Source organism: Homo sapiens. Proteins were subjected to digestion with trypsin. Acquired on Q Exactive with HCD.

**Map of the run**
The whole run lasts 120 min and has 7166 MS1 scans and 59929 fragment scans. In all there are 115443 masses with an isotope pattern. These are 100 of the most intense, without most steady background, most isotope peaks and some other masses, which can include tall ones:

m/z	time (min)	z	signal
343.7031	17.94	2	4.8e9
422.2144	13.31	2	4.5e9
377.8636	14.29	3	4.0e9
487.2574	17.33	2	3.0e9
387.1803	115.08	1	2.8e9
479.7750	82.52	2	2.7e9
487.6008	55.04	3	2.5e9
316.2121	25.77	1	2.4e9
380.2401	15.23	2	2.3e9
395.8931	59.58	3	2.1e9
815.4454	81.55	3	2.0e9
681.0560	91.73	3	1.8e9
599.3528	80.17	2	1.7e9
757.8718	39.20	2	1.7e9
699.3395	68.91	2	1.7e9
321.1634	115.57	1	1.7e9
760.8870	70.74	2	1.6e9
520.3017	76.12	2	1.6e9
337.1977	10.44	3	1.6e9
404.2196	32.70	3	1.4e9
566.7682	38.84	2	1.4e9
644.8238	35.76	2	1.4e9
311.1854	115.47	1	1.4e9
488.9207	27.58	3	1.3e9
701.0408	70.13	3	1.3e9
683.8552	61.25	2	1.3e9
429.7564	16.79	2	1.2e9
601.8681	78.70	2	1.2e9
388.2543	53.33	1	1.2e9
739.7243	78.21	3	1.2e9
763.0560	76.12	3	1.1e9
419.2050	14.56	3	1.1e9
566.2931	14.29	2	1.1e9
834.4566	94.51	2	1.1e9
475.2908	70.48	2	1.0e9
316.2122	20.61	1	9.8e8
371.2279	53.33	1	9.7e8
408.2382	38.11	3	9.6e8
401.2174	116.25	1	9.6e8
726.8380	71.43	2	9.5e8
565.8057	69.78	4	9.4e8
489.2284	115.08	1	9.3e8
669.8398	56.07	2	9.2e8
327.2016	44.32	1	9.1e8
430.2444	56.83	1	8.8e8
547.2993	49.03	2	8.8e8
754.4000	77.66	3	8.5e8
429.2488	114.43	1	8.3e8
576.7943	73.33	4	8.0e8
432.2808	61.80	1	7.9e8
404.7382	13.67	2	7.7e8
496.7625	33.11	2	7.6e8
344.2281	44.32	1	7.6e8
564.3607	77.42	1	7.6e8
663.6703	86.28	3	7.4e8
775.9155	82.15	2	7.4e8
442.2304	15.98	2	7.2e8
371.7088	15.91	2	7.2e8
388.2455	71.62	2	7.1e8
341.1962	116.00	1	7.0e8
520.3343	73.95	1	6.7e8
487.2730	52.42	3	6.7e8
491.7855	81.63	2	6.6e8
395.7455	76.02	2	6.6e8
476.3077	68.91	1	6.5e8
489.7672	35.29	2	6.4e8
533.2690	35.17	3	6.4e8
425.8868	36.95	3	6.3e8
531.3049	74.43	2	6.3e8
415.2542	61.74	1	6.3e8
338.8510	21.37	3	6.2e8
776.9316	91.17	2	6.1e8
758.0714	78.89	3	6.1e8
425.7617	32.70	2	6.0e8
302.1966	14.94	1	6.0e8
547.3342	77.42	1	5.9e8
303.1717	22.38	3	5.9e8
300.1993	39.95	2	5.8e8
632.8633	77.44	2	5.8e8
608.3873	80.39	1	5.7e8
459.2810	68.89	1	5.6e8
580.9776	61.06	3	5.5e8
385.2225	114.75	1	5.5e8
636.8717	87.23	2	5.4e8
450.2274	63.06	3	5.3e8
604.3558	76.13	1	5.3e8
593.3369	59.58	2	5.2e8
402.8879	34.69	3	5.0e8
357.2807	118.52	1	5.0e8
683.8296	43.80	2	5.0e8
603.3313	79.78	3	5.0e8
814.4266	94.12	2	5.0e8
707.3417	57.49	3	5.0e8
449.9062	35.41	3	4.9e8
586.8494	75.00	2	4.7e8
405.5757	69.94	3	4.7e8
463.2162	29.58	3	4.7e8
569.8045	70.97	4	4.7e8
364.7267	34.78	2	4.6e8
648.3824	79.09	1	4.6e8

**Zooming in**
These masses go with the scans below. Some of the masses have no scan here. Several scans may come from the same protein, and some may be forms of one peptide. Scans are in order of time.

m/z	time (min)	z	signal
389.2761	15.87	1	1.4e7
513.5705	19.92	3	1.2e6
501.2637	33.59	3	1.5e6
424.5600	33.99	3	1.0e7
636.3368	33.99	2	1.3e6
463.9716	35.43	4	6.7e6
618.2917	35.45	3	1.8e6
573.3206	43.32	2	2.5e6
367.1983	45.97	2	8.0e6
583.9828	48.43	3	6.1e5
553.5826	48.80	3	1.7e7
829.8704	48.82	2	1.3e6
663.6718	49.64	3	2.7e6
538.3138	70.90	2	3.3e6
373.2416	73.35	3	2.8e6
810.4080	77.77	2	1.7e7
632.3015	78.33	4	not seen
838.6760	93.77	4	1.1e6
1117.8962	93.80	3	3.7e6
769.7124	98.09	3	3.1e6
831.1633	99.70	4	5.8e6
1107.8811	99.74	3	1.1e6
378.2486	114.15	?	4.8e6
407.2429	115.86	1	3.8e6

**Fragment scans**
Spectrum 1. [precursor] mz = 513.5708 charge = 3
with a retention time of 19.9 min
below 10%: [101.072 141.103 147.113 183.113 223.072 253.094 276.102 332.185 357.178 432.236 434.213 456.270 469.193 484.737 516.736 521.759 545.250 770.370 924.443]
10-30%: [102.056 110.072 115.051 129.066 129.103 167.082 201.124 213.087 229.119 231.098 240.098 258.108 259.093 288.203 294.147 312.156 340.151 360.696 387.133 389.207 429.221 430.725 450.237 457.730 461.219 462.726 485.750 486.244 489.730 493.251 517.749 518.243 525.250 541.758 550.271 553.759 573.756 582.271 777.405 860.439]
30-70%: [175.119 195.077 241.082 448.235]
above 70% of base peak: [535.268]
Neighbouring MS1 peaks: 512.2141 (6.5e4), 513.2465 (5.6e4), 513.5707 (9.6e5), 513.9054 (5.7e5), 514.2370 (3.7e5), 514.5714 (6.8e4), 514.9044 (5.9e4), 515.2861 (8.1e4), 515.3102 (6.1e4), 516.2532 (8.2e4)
Fragment ions: [(175.119, "y1 +R"), (288.203, "y2 +L"), (448.235, "y3 +C[Carbamidomethyl]"), (535.268, "y4 +S"), (777.405, "y5 +K[GG]"), (389.207, "y5++"), (924.443, "y6 +M[Oxidation]"), (462.726, "y6++"), (259.093, "b2 +EE"), (518.243, "y4-NH3"), (860.439, "y6-CH4SO"), (430.725, "y6-CH4SO++"), (517.749, "y7-H2O++"), (582.271, "y8-H2O++"), (241.082, "b2-H2O"), (340.151, "b3-H2O"), (469.193, "b4-H2O"), (102.056, "a1"), (231.098, "a2"), (201.124, "internal EV-CO"), (229.119, "internal EV"), (240.098, "internal EQ-H2O"), (258.108, "internal EQ"), (276.102, "internal QM[Oxidation]"), (357.178, "internal VEQ"), (101.072, "imm. Q")]
Suggested sequence: EEVEQM[Oxidation]K[GG]SC[Carbamidomethyl]LR [very strong, 99%]

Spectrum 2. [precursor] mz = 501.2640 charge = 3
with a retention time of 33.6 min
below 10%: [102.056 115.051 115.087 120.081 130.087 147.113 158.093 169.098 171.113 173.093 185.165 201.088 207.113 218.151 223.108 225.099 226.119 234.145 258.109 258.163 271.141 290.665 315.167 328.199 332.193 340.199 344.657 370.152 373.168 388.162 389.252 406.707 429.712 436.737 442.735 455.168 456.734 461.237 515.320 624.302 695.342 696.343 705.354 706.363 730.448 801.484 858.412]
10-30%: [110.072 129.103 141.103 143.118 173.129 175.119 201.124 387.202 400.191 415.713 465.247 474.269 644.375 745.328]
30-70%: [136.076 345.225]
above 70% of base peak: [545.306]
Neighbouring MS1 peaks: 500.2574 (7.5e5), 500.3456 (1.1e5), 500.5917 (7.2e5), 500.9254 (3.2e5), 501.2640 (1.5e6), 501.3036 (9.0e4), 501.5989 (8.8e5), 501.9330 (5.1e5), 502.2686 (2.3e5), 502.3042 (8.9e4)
Fragment ions: [(175.119, "y1 +R"), (345.225, "y3 +GL"), (474.269, "y4 +E"), (545.306, "y5 +A"), (644.375, "y6 +V"), (388.162, "b3 +YSH"), (745.328, "b5 +K[GG]D"), (373.168, "b5++"), (858.412, "b6 +I"), (429.712, "b6++"), (158.093, "y1-NH3"), (328.199, "y3-NH3"), (370.152, "b3-H2O"), (223.108, "a2"), (143.118, "internal VA-CO"), (171.113, "internal VA"), (173.093, "internal AE-CO"), (201.088, "internal AE"), (225.099, "internal SH"), (258.109, "internal AEG"), (102.056, "imm. E"), (110.072, "imm. H"), (136.076, "imm. Y")]
Suggested sequence: YSHK[GG]DIVAEGLR [very strong, 99%]

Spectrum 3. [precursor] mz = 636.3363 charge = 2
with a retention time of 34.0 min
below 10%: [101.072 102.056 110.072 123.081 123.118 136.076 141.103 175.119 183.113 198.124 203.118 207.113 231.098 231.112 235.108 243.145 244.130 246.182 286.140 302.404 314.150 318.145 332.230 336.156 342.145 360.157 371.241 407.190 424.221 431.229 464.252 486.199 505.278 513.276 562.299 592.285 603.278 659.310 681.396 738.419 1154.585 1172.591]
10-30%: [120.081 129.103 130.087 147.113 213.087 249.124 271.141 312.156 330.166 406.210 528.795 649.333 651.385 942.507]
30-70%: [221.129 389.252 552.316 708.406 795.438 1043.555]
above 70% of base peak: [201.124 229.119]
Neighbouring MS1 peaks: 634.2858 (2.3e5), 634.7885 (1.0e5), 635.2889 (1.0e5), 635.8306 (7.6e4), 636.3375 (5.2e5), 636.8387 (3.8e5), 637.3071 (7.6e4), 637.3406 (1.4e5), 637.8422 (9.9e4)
Fragment ions: [(147.113, "y1 +K"), (389.252, "y2 +K[GG]"), (552.316, "y3 +Y"), (651.385, "y4 +V"), (708.406, "y5 +G"), (795.438, "y6 +S"), (942.507, "y7 +F"), (1043.555, "y8 +T"), (1172.591, "y9 +E"), (229.119, "b2 +VE"), (330.166, "b3 +T"), (129.103, "y1-H2O"), (130.087, "y1-NH3"), (371.241, "y2-H2O"), (513.276, "y8-H2O++"), (1154.585, "y9-H2O"), (312.156, "b3-H2O"), (603.278, "b6-H2O"), (201.124, "a2"), (207.113, "internal FS-CO"), (213.087, "internal ET-H2O"), (221.129, "internal TF-CO"), (231.098, "internal ET"), (231.112, "internal TF-H2O"), (235.108, "internal FS"), (244.130, "internal SGV"), (249.124, "internal TF"), (318.145, "internal TFS-H2O"), (336.156, "internal TFS"), (406.210, "internal YK[GG]"), (505.278, "internal VYK[GG]"), (562.299, "internal GVYK[GG]"), (102.056, "imm. E"), (120.081, "imm. F"), (136.076, "imm. Y")]
Suggested sequence: VETFSGVYK[GG]K [very strong, 99%]

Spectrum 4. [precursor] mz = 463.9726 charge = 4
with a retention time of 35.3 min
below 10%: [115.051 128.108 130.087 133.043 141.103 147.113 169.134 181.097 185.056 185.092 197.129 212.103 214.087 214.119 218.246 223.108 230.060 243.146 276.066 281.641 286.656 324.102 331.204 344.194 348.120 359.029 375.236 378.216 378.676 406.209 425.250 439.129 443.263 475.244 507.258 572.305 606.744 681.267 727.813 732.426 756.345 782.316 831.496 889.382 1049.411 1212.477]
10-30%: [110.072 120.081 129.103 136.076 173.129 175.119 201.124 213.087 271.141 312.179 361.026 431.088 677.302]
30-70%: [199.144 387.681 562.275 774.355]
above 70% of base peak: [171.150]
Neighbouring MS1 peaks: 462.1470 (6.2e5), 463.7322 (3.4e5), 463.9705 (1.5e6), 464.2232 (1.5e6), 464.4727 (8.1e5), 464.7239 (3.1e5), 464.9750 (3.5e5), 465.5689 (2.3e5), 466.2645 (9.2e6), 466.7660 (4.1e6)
Fragment ions: [(175.119, "y1 +R"), (312.179, "y2 +H"), (475.244, "y3 +Y"), (562.275, "y4 +S"), (281.641, "y4++"), (677.302, "y5 +D"), (774.355, "y6 +P"), (387.681, "y6++"), (889.382, "y7 +D"), (1049.411, "y8 +C[Carbamidomethyl]"), (1212.477, "y9 +Y"), (606.744, "y9++"), (727.813, "y10++ +K[GG]"), (199.144, "b2 +VV"), (756.345, "y6-H2O"), (378.676, "y6-H2O++"), (171.150, "a2"), (173.129, "internal VT-CO"), (185.092, "internal DP-CO"), (201.124, "internal VT"), (213.087, "internal DP"), (276.066, "internal C[Carbamidomethyl]D"), (324.102, "internal YC[Carbamidomethyl]"), (344.194, "internal TK[GG]"), (378.216, "internal K[GG]Y-CO"), (406.209, "internal K[GG]Y"), (425.250, "internal VTK[GG]-H2O"), (439.129, "internal YC[Carbamidomethyl]D"), (443.263, "internal VTK[GG]"), (507.258, "internal TK[GG]Y"), (681.267, "internal K[GG]YC[Carbamidomethyl]D"), (110.072, "imm. H"), (133.043, "imm. C(cam)"), (136.076, "imm. Y")]
Suggested sequence: VVVTK[GG]YC[Carbamidomethyl]DPDSYHR [very strong, 99%]

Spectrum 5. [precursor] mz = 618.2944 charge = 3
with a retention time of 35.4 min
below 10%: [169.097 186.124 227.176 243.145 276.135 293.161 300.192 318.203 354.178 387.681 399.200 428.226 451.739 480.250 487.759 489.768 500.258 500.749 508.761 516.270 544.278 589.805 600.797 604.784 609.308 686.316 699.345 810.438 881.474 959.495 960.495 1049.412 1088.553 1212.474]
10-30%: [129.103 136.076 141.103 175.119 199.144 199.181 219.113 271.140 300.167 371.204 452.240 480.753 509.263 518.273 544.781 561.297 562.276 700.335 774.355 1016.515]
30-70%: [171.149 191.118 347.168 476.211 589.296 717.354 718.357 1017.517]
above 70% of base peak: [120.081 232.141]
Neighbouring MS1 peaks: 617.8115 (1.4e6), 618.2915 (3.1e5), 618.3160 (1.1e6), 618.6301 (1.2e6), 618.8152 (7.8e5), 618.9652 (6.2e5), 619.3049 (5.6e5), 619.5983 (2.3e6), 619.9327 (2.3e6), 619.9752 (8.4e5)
The same neutral mass as scan 4, in a different charge state and at about the same time. The peaks in common include scan 4's b2, y1, y4, y6, y6++, y8 and y9.
Fragment ions: [(175.119, "y1 +R"), (562.276, "y4 +SYH"), (774.355, "y6 +PD"), (387.681, "y6++"), (1049.412, "y8 +C[Carbamidomethyl]D"), (1212.474, "y9 +Y"), (199.144, "b2 +VV"), (171.149, "a2"), (136.076, "imm. Y")]
Suggested sequence: VVVTK[GG]YC[Carbamidomethyl]DPDSYHR [strong, 90%]

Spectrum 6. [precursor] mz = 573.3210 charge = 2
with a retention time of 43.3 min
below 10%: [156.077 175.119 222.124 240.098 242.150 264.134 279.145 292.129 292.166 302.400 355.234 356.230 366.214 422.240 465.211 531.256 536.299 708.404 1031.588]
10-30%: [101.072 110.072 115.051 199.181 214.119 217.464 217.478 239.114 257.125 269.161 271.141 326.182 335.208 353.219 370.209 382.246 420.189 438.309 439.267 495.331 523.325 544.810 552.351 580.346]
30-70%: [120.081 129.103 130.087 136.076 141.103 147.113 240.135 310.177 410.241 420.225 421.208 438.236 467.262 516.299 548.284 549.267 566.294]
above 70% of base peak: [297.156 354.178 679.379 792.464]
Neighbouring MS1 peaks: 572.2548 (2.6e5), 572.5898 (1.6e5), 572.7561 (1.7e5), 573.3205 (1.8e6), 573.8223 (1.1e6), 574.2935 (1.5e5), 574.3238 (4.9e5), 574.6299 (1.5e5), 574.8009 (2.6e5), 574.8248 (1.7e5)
Fragment ions: [(147.113, "y1 +K"), (310.177, "y2 +Y"), (438.236, "y3 +Q"), (566.294, "y4 +Q"), (679.379, "y5 +I"), (792.464, "y6 +L"), (354.178, "b2 +[Gln->pyro-Glu]-QK[GG]"), (467.262, "b3 +L"), (580.346, "b4 +I"), (708.404, "b5 +Q"), (129.103, "y1-H2O"), (130.087, "y1-NH3"), (292.166, "y2-H2O"), (420.225, "y3-H2O"), (421.208, "y3-NH3"), (548.284, "y4-H2O"), (549.267, "y4-NH3"), (326.182, "a2"), (439.267, "a3"), (552.351, "a4"), (242.150, "internal IQ"), (257.125, "internal QQ"), (264.134, "internal QY-CO"), (292.129, "internal QY"), (355.234, "internal LIQ"), (356.230, "internal K[GG]L"), (370.209, "internal IQQ"), (420.189, "internal QQY"), (101.072, "imm. Q"), (136.076, "imm. Y")]
Suggested sequence: [Gln->pyro-Glu]-QK[GG]LIQQYK [very strong, 99%]

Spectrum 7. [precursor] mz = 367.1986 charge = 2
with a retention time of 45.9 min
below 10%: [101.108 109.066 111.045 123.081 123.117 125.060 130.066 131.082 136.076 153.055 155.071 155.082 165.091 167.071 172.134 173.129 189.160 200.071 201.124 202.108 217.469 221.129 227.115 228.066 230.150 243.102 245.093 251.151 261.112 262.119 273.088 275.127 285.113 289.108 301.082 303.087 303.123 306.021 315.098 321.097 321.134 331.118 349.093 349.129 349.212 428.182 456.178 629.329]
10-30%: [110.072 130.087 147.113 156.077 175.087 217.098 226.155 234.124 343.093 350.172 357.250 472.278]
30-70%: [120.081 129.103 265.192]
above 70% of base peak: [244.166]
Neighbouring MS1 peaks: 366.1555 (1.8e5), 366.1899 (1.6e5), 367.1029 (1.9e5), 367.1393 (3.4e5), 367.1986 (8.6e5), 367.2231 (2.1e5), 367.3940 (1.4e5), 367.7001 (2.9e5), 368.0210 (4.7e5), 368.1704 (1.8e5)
Fragment ions: none
Suggested sequence: not identified

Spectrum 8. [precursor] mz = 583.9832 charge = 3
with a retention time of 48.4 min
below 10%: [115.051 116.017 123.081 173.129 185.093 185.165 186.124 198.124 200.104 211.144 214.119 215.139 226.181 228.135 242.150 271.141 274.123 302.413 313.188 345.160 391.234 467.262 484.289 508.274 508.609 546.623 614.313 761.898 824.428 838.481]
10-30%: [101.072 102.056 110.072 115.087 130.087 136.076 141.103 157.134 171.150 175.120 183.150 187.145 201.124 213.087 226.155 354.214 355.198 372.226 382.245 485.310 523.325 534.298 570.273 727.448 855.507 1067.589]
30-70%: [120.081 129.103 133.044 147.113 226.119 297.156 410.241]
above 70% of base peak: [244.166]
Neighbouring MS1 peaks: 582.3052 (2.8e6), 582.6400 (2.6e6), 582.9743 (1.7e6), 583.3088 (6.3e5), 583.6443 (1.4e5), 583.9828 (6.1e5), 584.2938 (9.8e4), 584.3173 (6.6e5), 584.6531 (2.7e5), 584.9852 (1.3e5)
Fragment ions: [(147.113, "y1 +K"), (244.166, "y2 +P"), (372.226, "y3 +Q"), (485.310, "y4 +I"), (727.448, "y5 +K[GG]"), (855.507, "y6 +Q"), (1067.589, "y8 +PD"), (534.298, "y8++"), (614.313, "y9++ +C[Carbamidomethyl]"), (211.144, "b2 +IP"), (410.241, "b4 +QA"), (523.325, "b5 +I"), (129.103, "y1-H2O"), (130.087, "y1-NH3"), (226.155, "y2-H2O"), (354.214, "y3-H2O"), (355.198, "y3-NH3"), (838.481, "y6-NH3"), (183.150, "a2"), (382.245, "a4"), (297.156, "internal PQA"), (313.188, "internal QAI"), (345.160, "internal AIC[Carbamidomethyl]"), (484.289, "internal QK[GG]I"), (570.273, "internal PQAIC[Carbamidomethyl]"), (824.428, "internal PDQK[GG]IQ"), (101.072, "imm. Q"), (133.044, "imm. C(cam)")]
Suggested sequence: IPQAIC[Carbamidomethyl]PDQK[GG]IQPK [very strong, 99%]

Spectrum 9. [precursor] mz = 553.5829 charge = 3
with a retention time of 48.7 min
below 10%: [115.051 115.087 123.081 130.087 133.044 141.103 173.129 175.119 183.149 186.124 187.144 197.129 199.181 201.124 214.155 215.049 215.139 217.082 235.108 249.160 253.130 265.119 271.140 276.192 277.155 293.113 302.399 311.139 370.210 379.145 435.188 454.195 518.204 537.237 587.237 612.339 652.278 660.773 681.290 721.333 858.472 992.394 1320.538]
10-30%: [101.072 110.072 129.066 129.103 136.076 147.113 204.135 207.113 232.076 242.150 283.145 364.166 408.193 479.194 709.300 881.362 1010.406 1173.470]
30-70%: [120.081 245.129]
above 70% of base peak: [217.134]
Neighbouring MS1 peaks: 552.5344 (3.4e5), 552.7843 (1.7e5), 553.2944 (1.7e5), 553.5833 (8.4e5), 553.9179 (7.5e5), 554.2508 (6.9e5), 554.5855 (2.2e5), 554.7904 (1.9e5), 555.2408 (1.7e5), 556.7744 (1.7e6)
Fragment ions: [(147.113, "y1 +K"), (204.135, "y2 +G"), (364.166, "y3 +C[Carbamidomethyl]"), (479.194, "y4 +D"), (721.333, "y5 +K[GG]"), (881.362, "y6 +C[Carbamidomethyl]"), (1010.406, "y7 +E"), (1173.470, "y8 +Y"), (587.237, "y8++"), (1320.538, "y9 +F"), (660.773, "y9++"), (709.300, "y10++ +P"), (129.066, "b2 +GA"), (242.150, "b3 +I"), (129.103, "y1-H2O"), (130.087, "y1-NH3"), (186.124, "y2-H2O"), (992.394, "y7-H2O"), (101.072, "a2"), (214.155, "a3"), (217.134, "internal PF-CO"), (245.129, "internal PF"), (265.119, "internal YE-CO"), (283.145, "internal FY-CO"), (293.113, "internal YE"), (311.139, "internal FY"), (408.193, "internal PFY"), (518.204, "internal C[Carbamidomethyl]K[GG]D"), (537.237, "internal PFYE"), (120.081, "imm. F"), (133.044, "imm. C(cam)"), (136.076, "imm. Y")]
Suggested sequence: GAIPFYEC[Carbamidomethyl]K[GG]DC[Carbamidomethyl]GK [very strong, 99%]

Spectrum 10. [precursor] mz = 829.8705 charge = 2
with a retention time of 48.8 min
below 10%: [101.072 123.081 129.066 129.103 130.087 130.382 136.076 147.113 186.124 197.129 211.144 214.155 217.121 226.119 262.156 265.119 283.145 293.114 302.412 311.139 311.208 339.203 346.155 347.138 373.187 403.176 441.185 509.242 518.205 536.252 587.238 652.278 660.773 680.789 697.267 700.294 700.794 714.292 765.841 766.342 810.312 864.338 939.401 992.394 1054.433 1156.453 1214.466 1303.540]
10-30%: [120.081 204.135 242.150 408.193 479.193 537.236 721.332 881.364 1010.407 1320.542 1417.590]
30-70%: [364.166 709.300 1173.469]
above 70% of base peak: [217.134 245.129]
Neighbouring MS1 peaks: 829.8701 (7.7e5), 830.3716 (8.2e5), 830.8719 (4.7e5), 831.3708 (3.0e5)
The same neutral mass as scan 9, at another charge and at about the same time. The peaks in common include scan 9's y5, y6, y7, y8, y8++, y9, y9++ and y10++.
Fragment ions: [(147.113, "y1 +K"), (204.135, "y2 +G"), (364.166, "y3 +C[Carbamidomethyl]"), (479.193, "y4 +D"), (721.332, "y5 +K[GG]"), (881.364, "y6 +C[Carbamidomethyl]"), (441.185, "y6++"), (1010.407, "y7 +E"), (1173.469, "y8 +Y"), (587.238, "y8++"), (1320.542, "y9 +F"), (660.773, "y9++"), (1417.590, "y10 +P"), (709.300, "y10++"), (765.841, "y11++ +I"), (129.066, "b2 +GA"), (242.150, "b3 +I"), (339.203, "b4 +P"), (129.103, "y1-H2O"), (130.087, "y1-NH3"), (186.124, "y2-H2O"), (346.155, "y3-H2O"), (347.138, "y3-NH3"), (864.338, "y6-NH3"), (992.394, "y7-H2O"), (1156.453, "y8-NH3"), (700.294, "y10-H2O++"), (101.072, "a2"), (214.155, "a3"), (311.208, "a4"), (211.144, "internal IP"), (217.134, "internal PF-CO"), (245.129, "internal PF"), (265.119, "internal YE-CO"), (283.145, "internal FY-CO"), (293.114, "internal YE"), (311.139, "internal FY"), (403.176, "internal C[Carbamidomethyl]K[GG]"), (408.193, "internal PFY"), (518.205, "internal C[Carbamidomethyl]K[GG]D"), (537.236, "internal PFYE"), (697.267, "internal PFYEC[Carbamidomethyl]"), (939.401, "internal PFYEC[Carbamidomethyl]K[GG]"), (120.081, "imm. F"), (136.076, "imm. Y"), (700.794, "y10-H2O++ iso1"), (766.342, "y11++ iso1")]
Suggested sequence: GAIPFYEC[Carbamidomethyl]K[GG]DC[Carbamidomethyl]GK [very strong, 99%]

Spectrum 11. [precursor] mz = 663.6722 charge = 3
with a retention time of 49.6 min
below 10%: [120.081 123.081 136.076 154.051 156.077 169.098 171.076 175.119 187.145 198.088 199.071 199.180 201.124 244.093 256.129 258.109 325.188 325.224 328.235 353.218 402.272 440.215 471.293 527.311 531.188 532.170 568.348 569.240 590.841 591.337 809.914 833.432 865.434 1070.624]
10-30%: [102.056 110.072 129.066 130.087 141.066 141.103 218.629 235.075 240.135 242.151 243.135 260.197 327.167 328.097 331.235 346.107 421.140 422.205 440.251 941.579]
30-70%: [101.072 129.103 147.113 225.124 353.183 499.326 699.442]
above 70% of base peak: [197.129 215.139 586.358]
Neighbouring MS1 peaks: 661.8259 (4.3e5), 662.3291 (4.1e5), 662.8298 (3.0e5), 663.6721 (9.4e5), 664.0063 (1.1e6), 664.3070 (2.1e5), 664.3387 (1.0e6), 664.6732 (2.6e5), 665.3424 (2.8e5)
Fragment ions: [(147.113, "y1 +K"), (260.197, "y2 +L"), (331.235, "y3 +A"), (402.272, "y4 +A"), (499.326, "y5 +P"), (586.358, "y6 +S"), (699.442, "y7 +I"), (941.579, "y8 +K[GG]"), (471.293, "y8++"), (1070.624, "y9 +E"), (809.914, "y14++"), (243.135, "b2 +EL"), (129.103, "y1-H2O"), (130.087, "y1-NH3"), (568.348, "y6-H2O"), (590.841, "y10-H2O++"), (591.337, "y10-NH3++"), (865.434, "y15-NH3++"), (225.124, "b2-H2O"), (353.183, "b3-H2O"), (440.215, "b4-H2O"), (102.056, "a1"), (215.139, "a2"), (141.103, "internal PA-CO"), (169.098, "internal PA"), (201.124, "internal IS"), (235.075, "internal SM[Oxidation]"), (240.135, "internal PAA"), (242.151, "internal LQ"), (244.093, "internal DQ"), (256.129, "internal SPA"), (258.109, "internal QE"), (327.167, "internal SPAA"), (353.218, "internal PAAL"), (421.140, "internal SM[Oxidation]AD"), (101.072, "imm. Q")]
Suggested sequence: ELQSM[Oxidation]ADQEK[GG]ISPAALK [very strong, 99%]

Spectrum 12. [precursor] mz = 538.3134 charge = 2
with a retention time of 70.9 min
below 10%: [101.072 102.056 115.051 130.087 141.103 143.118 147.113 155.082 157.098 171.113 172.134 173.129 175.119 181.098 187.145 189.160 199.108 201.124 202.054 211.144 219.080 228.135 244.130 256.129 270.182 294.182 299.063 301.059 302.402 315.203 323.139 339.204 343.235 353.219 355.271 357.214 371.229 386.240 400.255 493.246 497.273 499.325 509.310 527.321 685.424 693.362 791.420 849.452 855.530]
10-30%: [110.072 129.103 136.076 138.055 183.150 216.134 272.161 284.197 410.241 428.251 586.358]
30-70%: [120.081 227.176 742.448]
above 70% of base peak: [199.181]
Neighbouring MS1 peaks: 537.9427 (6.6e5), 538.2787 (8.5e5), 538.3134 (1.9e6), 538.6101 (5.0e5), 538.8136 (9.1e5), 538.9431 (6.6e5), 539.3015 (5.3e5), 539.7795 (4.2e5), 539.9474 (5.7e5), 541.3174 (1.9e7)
Fragment ions: none
Suggested sequence: none found

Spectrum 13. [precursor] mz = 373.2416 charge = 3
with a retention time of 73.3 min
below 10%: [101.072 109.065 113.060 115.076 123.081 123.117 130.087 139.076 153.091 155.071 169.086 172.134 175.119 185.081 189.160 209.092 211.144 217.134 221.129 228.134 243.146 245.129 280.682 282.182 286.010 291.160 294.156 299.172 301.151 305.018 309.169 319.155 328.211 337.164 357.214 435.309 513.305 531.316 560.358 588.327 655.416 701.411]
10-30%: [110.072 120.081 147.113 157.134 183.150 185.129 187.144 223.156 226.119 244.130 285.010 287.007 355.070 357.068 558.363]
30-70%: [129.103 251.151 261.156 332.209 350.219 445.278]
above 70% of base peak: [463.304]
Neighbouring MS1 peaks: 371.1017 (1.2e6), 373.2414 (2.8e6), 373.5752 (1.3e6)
Fragment ions: [(147.113, "y1 +K"), (261.156, "y2 +N"), (445.278, "y4 +AL"), (558.363, "y5 +I"), (655.416, "y6 +P"), (328.211, "y6++"), (251.151, "b2 +HL"), (350.219, "b3 +V"), (463.304, "b4 +L"), (560.358, "b5 +P"), (280.682, "b5++"), (129.103, "y1-H2O"), (130.087, "y1-NH3"), (243.146, "y2-H2O"), (244.130, "y2-NH3"), (357.214, "y3-NH3"), (332.209, "b3-H2O"), (223.156, "a2"), (435.309, "a4"), (157.134, "internal IA-CO"), (183.150, "internal LP-CO"), (185.129, "internal IA"), (211.144, "internal LP"), (228.134, "internal LN"), (282.182, "internal PIA"), (299.172, "internal ALN"), (110.072, "imm. H")]
Suggested sequence: HLVLPIALNK [very strong, 99%]

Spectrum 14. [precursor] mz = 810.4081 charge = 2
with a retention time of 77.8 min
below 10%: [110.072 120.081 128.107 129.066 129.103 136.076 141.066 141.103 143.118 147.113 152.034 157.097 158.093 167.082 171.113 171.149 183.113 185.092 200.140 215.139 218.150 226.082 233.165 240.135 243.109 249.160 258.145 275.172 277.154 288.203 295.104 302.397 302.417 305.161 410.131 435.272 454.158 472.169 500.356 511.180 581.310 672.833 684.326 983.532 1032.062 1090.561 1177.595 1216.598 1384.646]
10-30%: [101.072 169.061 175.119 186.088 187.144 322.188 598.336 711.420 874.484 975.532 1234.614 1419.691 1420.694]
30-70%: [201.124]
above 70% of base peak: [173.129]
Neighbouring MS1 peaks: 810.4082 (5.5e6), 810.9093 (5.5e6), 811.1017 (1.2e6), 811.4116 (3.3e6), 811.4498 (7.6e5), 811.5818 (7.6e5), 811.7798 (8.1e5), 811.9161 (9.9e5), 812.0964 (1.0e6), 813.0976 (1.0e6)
Fragment ions: [(175.119, "y1 +R"), (322.188, "y2 +F"), (435.272, "y3 +I"), (598.336, "y4 +Y"), (711.420, "y5 +I"), (874.484, "y6 +Y"), (975.532, "y7 +T"), (1090.561, "y8 +D"), (1177.595, "y9 +S"), (1234.614, "y10 +G"), (1419.691, "y12 +GQ"), (201.124, "b2 +TV"), (258.145, "b3 +G"), (158.093, "y1-NH3"), (305.161, "y2-NH3"), (581.310, "y4-NH3"), (1216.598, "y10-H2O"), (672.833, "y11-H2O++"), (183.113, "b2-H2O"), (240.135, "b3-H2O"), (173.129, "a2"), (129.103, "internal VG-CO"), (157.097, "internal VG"), (186.088, "internal GQ"), (243.109, "internal GQG"), (249.160, "internal YI-CO"), (277.154, "internal YI"), (101.072, "imm. Q"), (120.081, "imm. F"), (136.076, "imm. Y"), (1420.694, "y12 iso1")]
Suggested sequence: TVGQGSDTYIYIFR [very strong, 99%]

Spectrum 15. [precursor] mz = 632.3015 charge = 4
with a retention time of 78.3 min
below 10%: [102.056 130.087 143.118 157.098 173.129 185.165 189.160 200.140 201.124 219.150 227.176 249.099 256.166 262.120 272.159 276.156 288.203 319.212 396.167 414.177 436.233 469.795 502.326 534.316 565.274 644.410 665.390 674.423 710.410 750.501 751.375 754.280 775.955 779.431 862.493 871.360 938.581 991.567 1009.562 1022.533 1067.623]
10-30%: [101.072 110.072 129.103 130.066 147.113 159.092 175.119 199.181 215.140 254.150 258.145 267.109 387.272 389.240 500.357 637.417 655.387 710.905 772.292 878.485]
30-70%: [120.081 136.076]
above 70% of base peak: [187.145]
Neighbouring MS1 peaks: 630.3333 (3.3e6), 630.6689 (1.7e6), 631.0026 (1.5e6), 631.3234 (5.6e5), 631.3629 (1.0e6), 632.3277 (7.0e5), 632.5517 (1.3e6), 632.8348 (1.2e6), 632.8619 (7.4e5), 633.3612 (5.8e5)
Fragment ions: [(147.113, "y1 +K"), (276.156, "y2 +E"), (389.240, "y3 +L"), (502.326, "y4 +I"), (665.390, "y5 +Y"), (779.431, "y6 +N"), (1022.533, "y8 +GW"), (267.109, "b2 +EH"), (414.177, "b3 +F"), (772.292, "b6 +QDD"), (871.360, "b7 +V"), (129.103, "y1-H2O"), (130.087, "y1-NH3"), (258.145, "y2-H2O"), (249.099, "b2-H2O"), (396.167, "b3-H2O"), (754.280, "b6-H2O"), (102.056, "a1"), (101.072, "imm. Q"), (110.072, "imm. H"), (120.081, "imm. F"), (136.076, "imm. Y"), (159.092, "imm. W")]
Suggested sequence: EHFQDDVFNEK[GG]GWNYILEK as its M+1 isotope [very strong, 98%]

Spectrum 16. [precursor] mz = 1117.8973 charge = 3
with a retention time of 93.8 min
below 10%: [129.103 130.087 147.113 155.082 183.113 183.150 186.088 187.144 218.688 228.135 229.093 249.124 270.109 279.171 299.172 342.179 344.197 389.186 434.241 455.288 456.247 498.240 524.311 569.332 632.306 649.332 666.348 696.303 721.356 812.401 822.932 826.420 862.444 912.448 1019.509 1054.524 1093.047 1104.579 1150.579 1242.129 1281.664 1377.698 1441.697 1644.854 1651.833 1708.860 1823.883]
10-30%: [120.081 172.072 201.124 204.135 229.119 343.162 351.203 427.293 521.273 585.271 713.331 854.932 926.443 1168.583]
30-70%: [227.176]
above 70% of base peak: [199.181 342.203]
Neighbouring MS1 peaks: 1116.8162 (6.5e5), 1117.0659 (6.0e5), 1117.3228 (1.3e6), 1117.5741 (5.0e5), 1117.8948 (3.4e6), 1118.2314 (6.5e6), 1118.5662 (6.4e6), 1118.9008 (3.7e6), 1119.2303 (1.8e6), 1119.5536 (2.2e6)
Fragment ions: [(147.113, "y1 +K"), (204.135, "y2 +G"), (351.203, "y3 +F"), (498.240, "y4 +M[Oxidation]"), (585.271, "y5 +S"), (713.331, "y6 +Q"), (812.401, "y7 +V"), (1168.583, "y9 +K[GG]N"), (1281.664, "y10 +L"), (1441.697, "y11 +C[Carbamidomethyl]"), (721.356, "y11++"), (1651.833, "y13 +PL"), (826.420, "y13++"), (1708.860, "y14 +G"), (854.932, "y14++"), (1823.883, "y15 +D"), (912.448, "y15++"), (1019.509, "y17++ +TI"), (1093.047, "y18++ +F"), (1242.129, "y21++ +GQI"), (227.176, "b2 +LI"), (342.203, "b3 +D"), (455.288, "b4 +L"), (569.332, "b5 +N"), (1054.524, "b10"), (129.103, "y1-H2O"), (130.087, "y1-NH3"), (434.241, "y4-CH4SO"), (521.273, "y5-CH4SO"), (649.332, "y6-CH4SO"), (696.303, "y6-NH3"), (862.444, "y8-CH4SO"), (1104.579, "y9-CH4SO"), (1377.698, "y11-CH4SO"), (1644.854, "y14-CH4SO"), (822.932, "y14-CH4SO++"), (666.348, "b6-NH3"), (1150.579, "b11-NH3"), (199.181, "a2"), (427.293, "a4"), (155.082, "internal GP"), (172.072, "internal NG"), (186.088, "internal GQ"), (201.124, "internal ID-CO"), (228.135, "internal LN"), (229.093, "internal NN"), (229.119, "internal ID"), (249.124, "internal FT"), (270.109, "internal DGP"), (299.172, "internal GQI"), (342.179, "internal LNN"), (343.162, "internal DLN"), (456.247, "internal IDLN"), (120.081, "imm. F")]
Suggested sequence: LIDLNNGEGQIFTIDGPLC[Carbamidomethyl]LK[GG]NVQSM[Oxidation]FGK [very strong, 99%]

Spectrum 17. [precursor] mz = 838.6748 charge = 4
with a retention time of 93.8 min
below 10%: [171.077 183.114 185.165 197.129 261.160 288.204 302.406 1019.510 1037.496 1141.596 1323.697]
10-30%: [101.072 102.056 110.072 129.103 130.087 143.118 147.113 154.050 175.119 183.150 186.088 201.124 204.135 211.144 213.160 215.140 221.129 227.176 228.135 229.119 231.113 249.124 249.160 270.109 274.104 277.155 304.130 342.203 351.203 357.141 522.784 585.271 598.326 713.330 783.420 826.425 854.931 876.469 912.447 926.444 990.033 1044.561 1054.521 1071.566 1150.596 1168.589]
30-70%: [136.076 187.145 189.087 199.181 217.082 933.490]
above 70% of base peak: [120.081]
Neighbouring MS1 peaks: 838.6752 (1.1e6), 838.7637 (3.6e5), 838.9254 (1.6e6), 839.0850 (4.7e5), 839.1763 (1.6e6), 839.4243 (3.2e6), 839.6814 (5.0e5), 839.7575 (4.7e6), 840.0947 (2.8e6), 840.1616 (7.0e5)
Same neutral mass as scan 16, at another charge and at about the same time. Shared peaks include that scan's y3, y5, y6, y9, y13++, y14++, y15++ and y17++.
Fragment ions: [(147.113, "y1 +K"), (204.135, "y2 +G"), (351.203, "y3 +F"), (585.271, "y5 +SM[Oxidation]"), (713.330, "y6 +Q"), (1168.589, "y9 +K[GG]NV"), (826.425, "y13++"), (854.931, "y14++ +G"), (912.447, "y15++ +D"), (1019.510, "y17++ +TI"), (227.176, "b2 +LI"), (342.203, "b3 +D"), (1054.521, "b10"), (129.103, "y1-H2O"), (130.087, "y1-NH3"), (1037.496, "b10-NH3"), (199.181, "a2"), (270.109, "internal DGP"), (101.072, "imm. Q"), (102.056, "imm. E"), (120.081, "imm. F")]
Suggested sequence: LIDLNNGEGQIFTIDGPLC[Carbamidomethyl]LK[GG]NVQSM[Oxidation]FGK [very strong, 99%]

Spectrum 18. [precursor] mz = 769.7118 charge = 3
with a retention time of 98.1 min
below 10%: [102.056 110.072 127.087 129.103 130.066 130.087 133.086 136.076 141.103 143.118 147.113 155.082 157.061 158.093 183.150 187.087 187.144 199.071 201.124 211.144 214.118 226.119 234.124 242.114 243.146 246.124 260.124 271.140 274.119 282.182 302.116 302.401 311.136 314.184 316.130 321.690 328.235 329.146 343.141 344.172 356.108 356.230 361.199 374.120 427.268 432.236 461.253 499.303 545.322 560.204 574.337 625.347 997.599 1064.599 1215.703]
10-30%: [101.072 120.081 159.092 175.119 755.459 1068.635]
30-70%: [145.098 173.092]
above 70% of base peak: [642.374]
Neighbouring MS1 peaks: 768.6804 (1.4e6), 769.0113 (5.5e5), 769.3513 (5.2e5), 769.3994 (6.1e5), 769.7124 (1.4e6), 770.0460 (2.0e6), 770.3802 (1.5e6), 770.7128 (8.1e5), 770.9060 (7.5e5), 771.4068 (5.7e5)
Fragment ions: [(175.119, "y1 +R"), (361.199, "y2 +W"), (432.236, "y3 +A"), (545.322, "y4 +L"), (642.374, "y5 +P"), (321.690, "y5++"), (755.459, "y6 +I"), (997.599, "y7 +K[GG]"), (499.303, "y7++"), (1068.635, "y8 +A"), (1215.703, "y9 +F"), (173.092, "b2 +TA"), (260.124, "b3 +S"), (158.093, "y1-NH3"), (344.172, "y2-NH3"), (625.347, "y5-NH3"), (155.082, "b2-H2O"), (242.114, "b3-H2O"), (329.146, "b4-H2O"), (145.098, "a2"), (183.150, "internal IP-CO"), (211.144, "internal IP"), (246.124, "internal SW-CO"), (274.119, "internal SW"), (282.182, "internal PLA"), (302.116, "internal DW"), (314.184, "internal AK[GG]"), (316.130, "internal WE"), (328.235, "internal K[GG]I-CO"), (356.108, "internal EED-H2O"), (356.230, "internal K[GG]I"), (374.120, "internal EED"), (427.268, "internal AK[GG]I"), (461.253, "internal FAK[GG]"), (560.204, "internal WEED"), (574.337, "internal FAK[GG]I"), (102.056, "imm. E"), (120.081, "imm. F"), (159.092, "imm. W")]
Suggested sequence: TASSWEEDWFAK[GG]IPLAWR [very strong, 99%]

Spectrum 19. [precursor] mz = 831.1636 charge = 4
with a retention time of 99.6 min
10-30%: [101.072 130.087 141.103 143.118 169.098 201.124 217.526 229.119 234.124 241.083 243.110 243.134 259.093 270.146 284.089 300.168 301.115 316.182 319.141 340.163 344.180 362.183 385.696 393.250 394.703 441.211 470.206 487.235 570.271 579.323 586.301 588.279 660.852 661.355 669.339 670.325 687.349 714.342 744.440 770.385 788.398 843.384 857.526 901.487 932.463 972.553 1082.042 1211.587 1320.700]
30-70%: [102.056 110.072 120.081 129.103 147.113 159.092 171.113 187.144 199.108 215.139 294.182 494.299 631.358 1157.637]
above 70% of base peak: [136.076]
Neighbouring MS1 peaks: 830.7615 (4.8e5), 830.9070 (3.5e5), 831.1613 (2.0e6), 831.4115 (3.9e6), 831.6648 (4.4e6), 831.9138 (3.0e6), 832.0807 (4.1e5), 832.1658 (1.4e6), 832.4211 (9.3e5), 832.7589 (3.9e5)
Fragment ions: [(147.113, "y1 +K"), (294.182, "y2 +F"), (393.250, "y3 +V"), (494.299, "y4 +T"), (631.358, "y5 +H"), (316.182, "y5++"), (744.440, "y6 +L"), (857.526, "y7 +L"), (972.553, "y8 +D"), (1157.637, "y10 +GQ"), (579.323, "y10++"), (1320.700, "y11 +Y"), (660.852, "y11++"), (932.463, "y16++"), (1082.042, "y18++ +GK[GG]"), (199.108, "b2 +TP"), (270.146, "b3 +A"), (441.211, "b5 +GN"), (588.279, "b6 +F"), (687.349, "b7 +V"), (788.398, "b8 +T"), (901.487, "b9 +L"), (129.103, "y1-H2O"), (130.087, "y1-NH3"), (570.271, "b6-H2O"), (669.339, "b7-H2O"), (670.325, "b7-NH3"), (770.385, "b8-H2O"), (171.113, "a2"), (141.103, "internal PA-CO"), (169.098, "internal PA"), (187.144, "internal TL-CO"), (201.124, "internal VT"), (215.139, "internal TL"), (229.119, "internal DL"), (241.083, "internal EE-H2O"), (243.110, "internal AGN"), (243.134, "internal LE"), (259.093, "internal EE"), (300.168, "internal GK[GG]"), (301.115, "internal GQD"), (319.141, "internal GNF"), (340.163, "internal PAGN"), (487.235, "internal PAGNF"), (586.301, "internal PAGNFV"), (101.072, "imm. Q"), (102.056, "imm. E"), (110.072, "imm. H"), (120.081, "imm. F"), (136.076, "imm. Y"), (661.355, "y11++ iso1")]
Suggested sequence: TPAGNFVTLEEGK[GG]GDLEEYGQDLLHTVFK [very strong, 99%]

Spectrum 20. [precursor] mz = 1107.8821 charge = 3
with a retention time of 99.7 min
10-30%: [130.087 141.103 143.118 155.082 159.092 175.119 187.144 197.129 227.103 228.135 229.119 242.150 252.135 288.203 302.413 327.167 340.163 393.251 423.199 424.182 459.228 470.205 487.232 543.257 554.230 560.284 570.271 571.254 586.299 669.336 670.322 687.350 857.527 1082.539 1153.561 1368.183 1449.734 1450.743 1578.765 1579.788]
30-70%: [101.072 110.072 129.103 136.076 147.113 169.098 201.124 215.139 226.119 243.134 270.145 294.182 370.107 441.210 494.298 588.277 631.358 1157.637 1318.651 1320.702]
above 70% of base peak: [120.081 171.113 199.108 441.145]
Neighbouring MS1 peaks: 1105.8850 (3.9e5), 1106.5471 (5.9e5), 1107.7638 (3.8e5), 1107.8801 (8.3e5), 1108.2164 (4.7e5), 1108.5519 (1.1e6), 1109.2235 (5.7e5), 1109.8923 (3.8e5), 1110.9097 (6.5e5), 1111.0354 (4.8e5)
The same neutral mass as scan 19, at another charge and at about the same time. Shared peaks include that scan's y1, y2, y3, y4, y5, y7, y10 and y11.
Fragment ions: [(147.113, "y1 +K"), (294.182, "y2 +F"), (393.251, "y3 +V"), (197.129, "y3++"), (494.298, "y4 +T"), (631.358, "y5 +H"), (857.527, "y7 +LL"), (1157.637, "y10 +GQD"), (1320.702, "y11 +Y"), (1449.734, "y12 +E"), (199.108, "b2 +TP"), (270.145, "b3 +A"), (327.167, "b4 +G"), (441.210, "b5 +N"), (588.277, "b6 +F"), (687.350, "b7 +V"), (129.103, "y1-H2O"), (130.087, "y1-NH3"), (252.135, "b3-H2O"), (423.199, "b5-H2O"), (424.182, "b5-NH3"), (570.271, "b6-H2O"), (571.254, "b6-NH3"), (669.336, "b7-H2O"), (670.322, "b7-NH3"), (171.113, "a2"), (242.150, "a3"), (560.284, "a6"), (141.103, "internal PA-CO"), (169.098, "internal PA"), (187.144, "internal TL-CO"), (201.124, "internal VT"), (215.139, "internal TL"), (226.119, "internal PAG"), (229.119, "internal DL"), (243.134, "internal LE"), (340.163, "internal PAGN"), (487.232, "internal PAGNF"), (586.299, "internal PAGNFV"), (101.072, "imm. Q"), (110.072, "imm. H"), (120.081, "imm. F"), (136.076, "imm. Y"), (1450.743, "y12 iso1")]
Suggested sequence: TPAGNFVTLEEGK[GG]GDLEEYGQDLLHTVFK [very strong, 99%]

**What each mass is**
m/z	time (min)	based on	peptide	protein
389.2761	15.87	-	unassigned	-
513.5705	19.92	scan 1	EEVEQM[Oxidation]K[GG]SC[Carbamidomethyl]LR	HSPBP1
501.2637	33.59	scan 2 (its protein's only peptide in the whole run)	YSHK[GG]DIVAEGLR	FASTK (rests on one peptide)
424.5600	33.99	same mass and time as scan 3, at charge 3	VETFSGVYK[GG]K	RPS7
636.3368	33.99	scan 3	VETFSGVYK[GG]K	RPS7
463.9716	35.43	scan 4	VVVTK[GG]YC[Carbamidomethyl]DPDSYHR	U2AF2
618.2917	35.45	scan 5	VVVTK[GG]YC[Carbamidomethyl]DPDSYHR	U2AF2
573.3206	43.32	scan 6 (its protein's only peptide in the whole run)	[Gln->pyro-Glu]-QK[GG]LIQQYK	MKRN3 (rests on one peptide)
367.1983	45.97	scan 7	unassigned	-
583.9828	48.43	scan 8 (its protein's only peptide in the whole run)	IPQAIC[Carbamidomethyl]PDQK[GG]IQPK	ZNF891 (rests on one peptide)
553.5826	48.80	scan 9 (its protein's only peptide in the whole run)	GAIPFYEC[Carbamidomethyl]K[GG]DC[Carbamidomethyl]GK	PEG3 (rests on one peptide)
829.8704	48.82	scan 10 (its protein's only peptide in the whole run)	GAIPFYEC[Carbamidomethyl]K[GG]DC[Carbamidomethyl]GK	PEG3 (rests on one peptide)
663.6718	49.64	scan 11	ELQSM[Oxidation]ADQEK[GG]ISPAALK	PYCR2
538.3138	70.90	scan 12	unassigned	-
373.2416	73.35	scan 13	HLVLPIALNK	INTS14
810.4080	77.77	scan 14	TVGQGSDTYIYIFR	M6PR
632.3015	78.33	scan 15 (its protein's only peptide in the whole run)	EHFQDDVFNEK[GG]GWNYILEK as its M+1 isotope	NAMPT (rests on one peptide)
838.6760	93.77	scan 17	LIDLNNGEGQIFTIDGPLC[Carbamidomethyl]LK[GG]NVQSM[Oxidation]FGK	INTS14
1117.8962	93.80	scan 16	LIDLNNGEGQIFTIDGPLC[Carbamidomethyl]LK[GG]NVQSM[Oxidation]FGK	INTS14
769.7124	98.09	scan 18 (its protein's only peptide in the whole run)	TASSWEEDWFAK[GG]IPLAWR	CHST12 (rests on one peptide)
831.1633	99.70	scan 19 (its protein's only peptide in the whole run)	TPAGNFVTLEEGK[GG]GDLEEYGQDLLHTVFK	NAMPT (rests on one peptide)
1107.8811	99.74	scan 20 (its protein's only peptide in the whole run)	TPAGNFVTLEEGK[GG]GDLEEYGQDLLHTVFK	NAMPT (rests on one peptide)
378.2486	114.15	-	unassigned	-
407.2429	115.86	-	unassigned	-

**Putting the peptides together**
- Scans 13, 16 and 17: 2 peptides of Integrator complex subunit 14 (INTS14, Q96SY0). These scans cover residues 175-203 and 271-280 of its 518 residues.
- Scans 15, 19 and 20: 2 peptides of Nicotinamide phosphoribosyltransferase (NAMPT, P43490). These scans cover residues 89-107 and 435-463 of its 491 residues.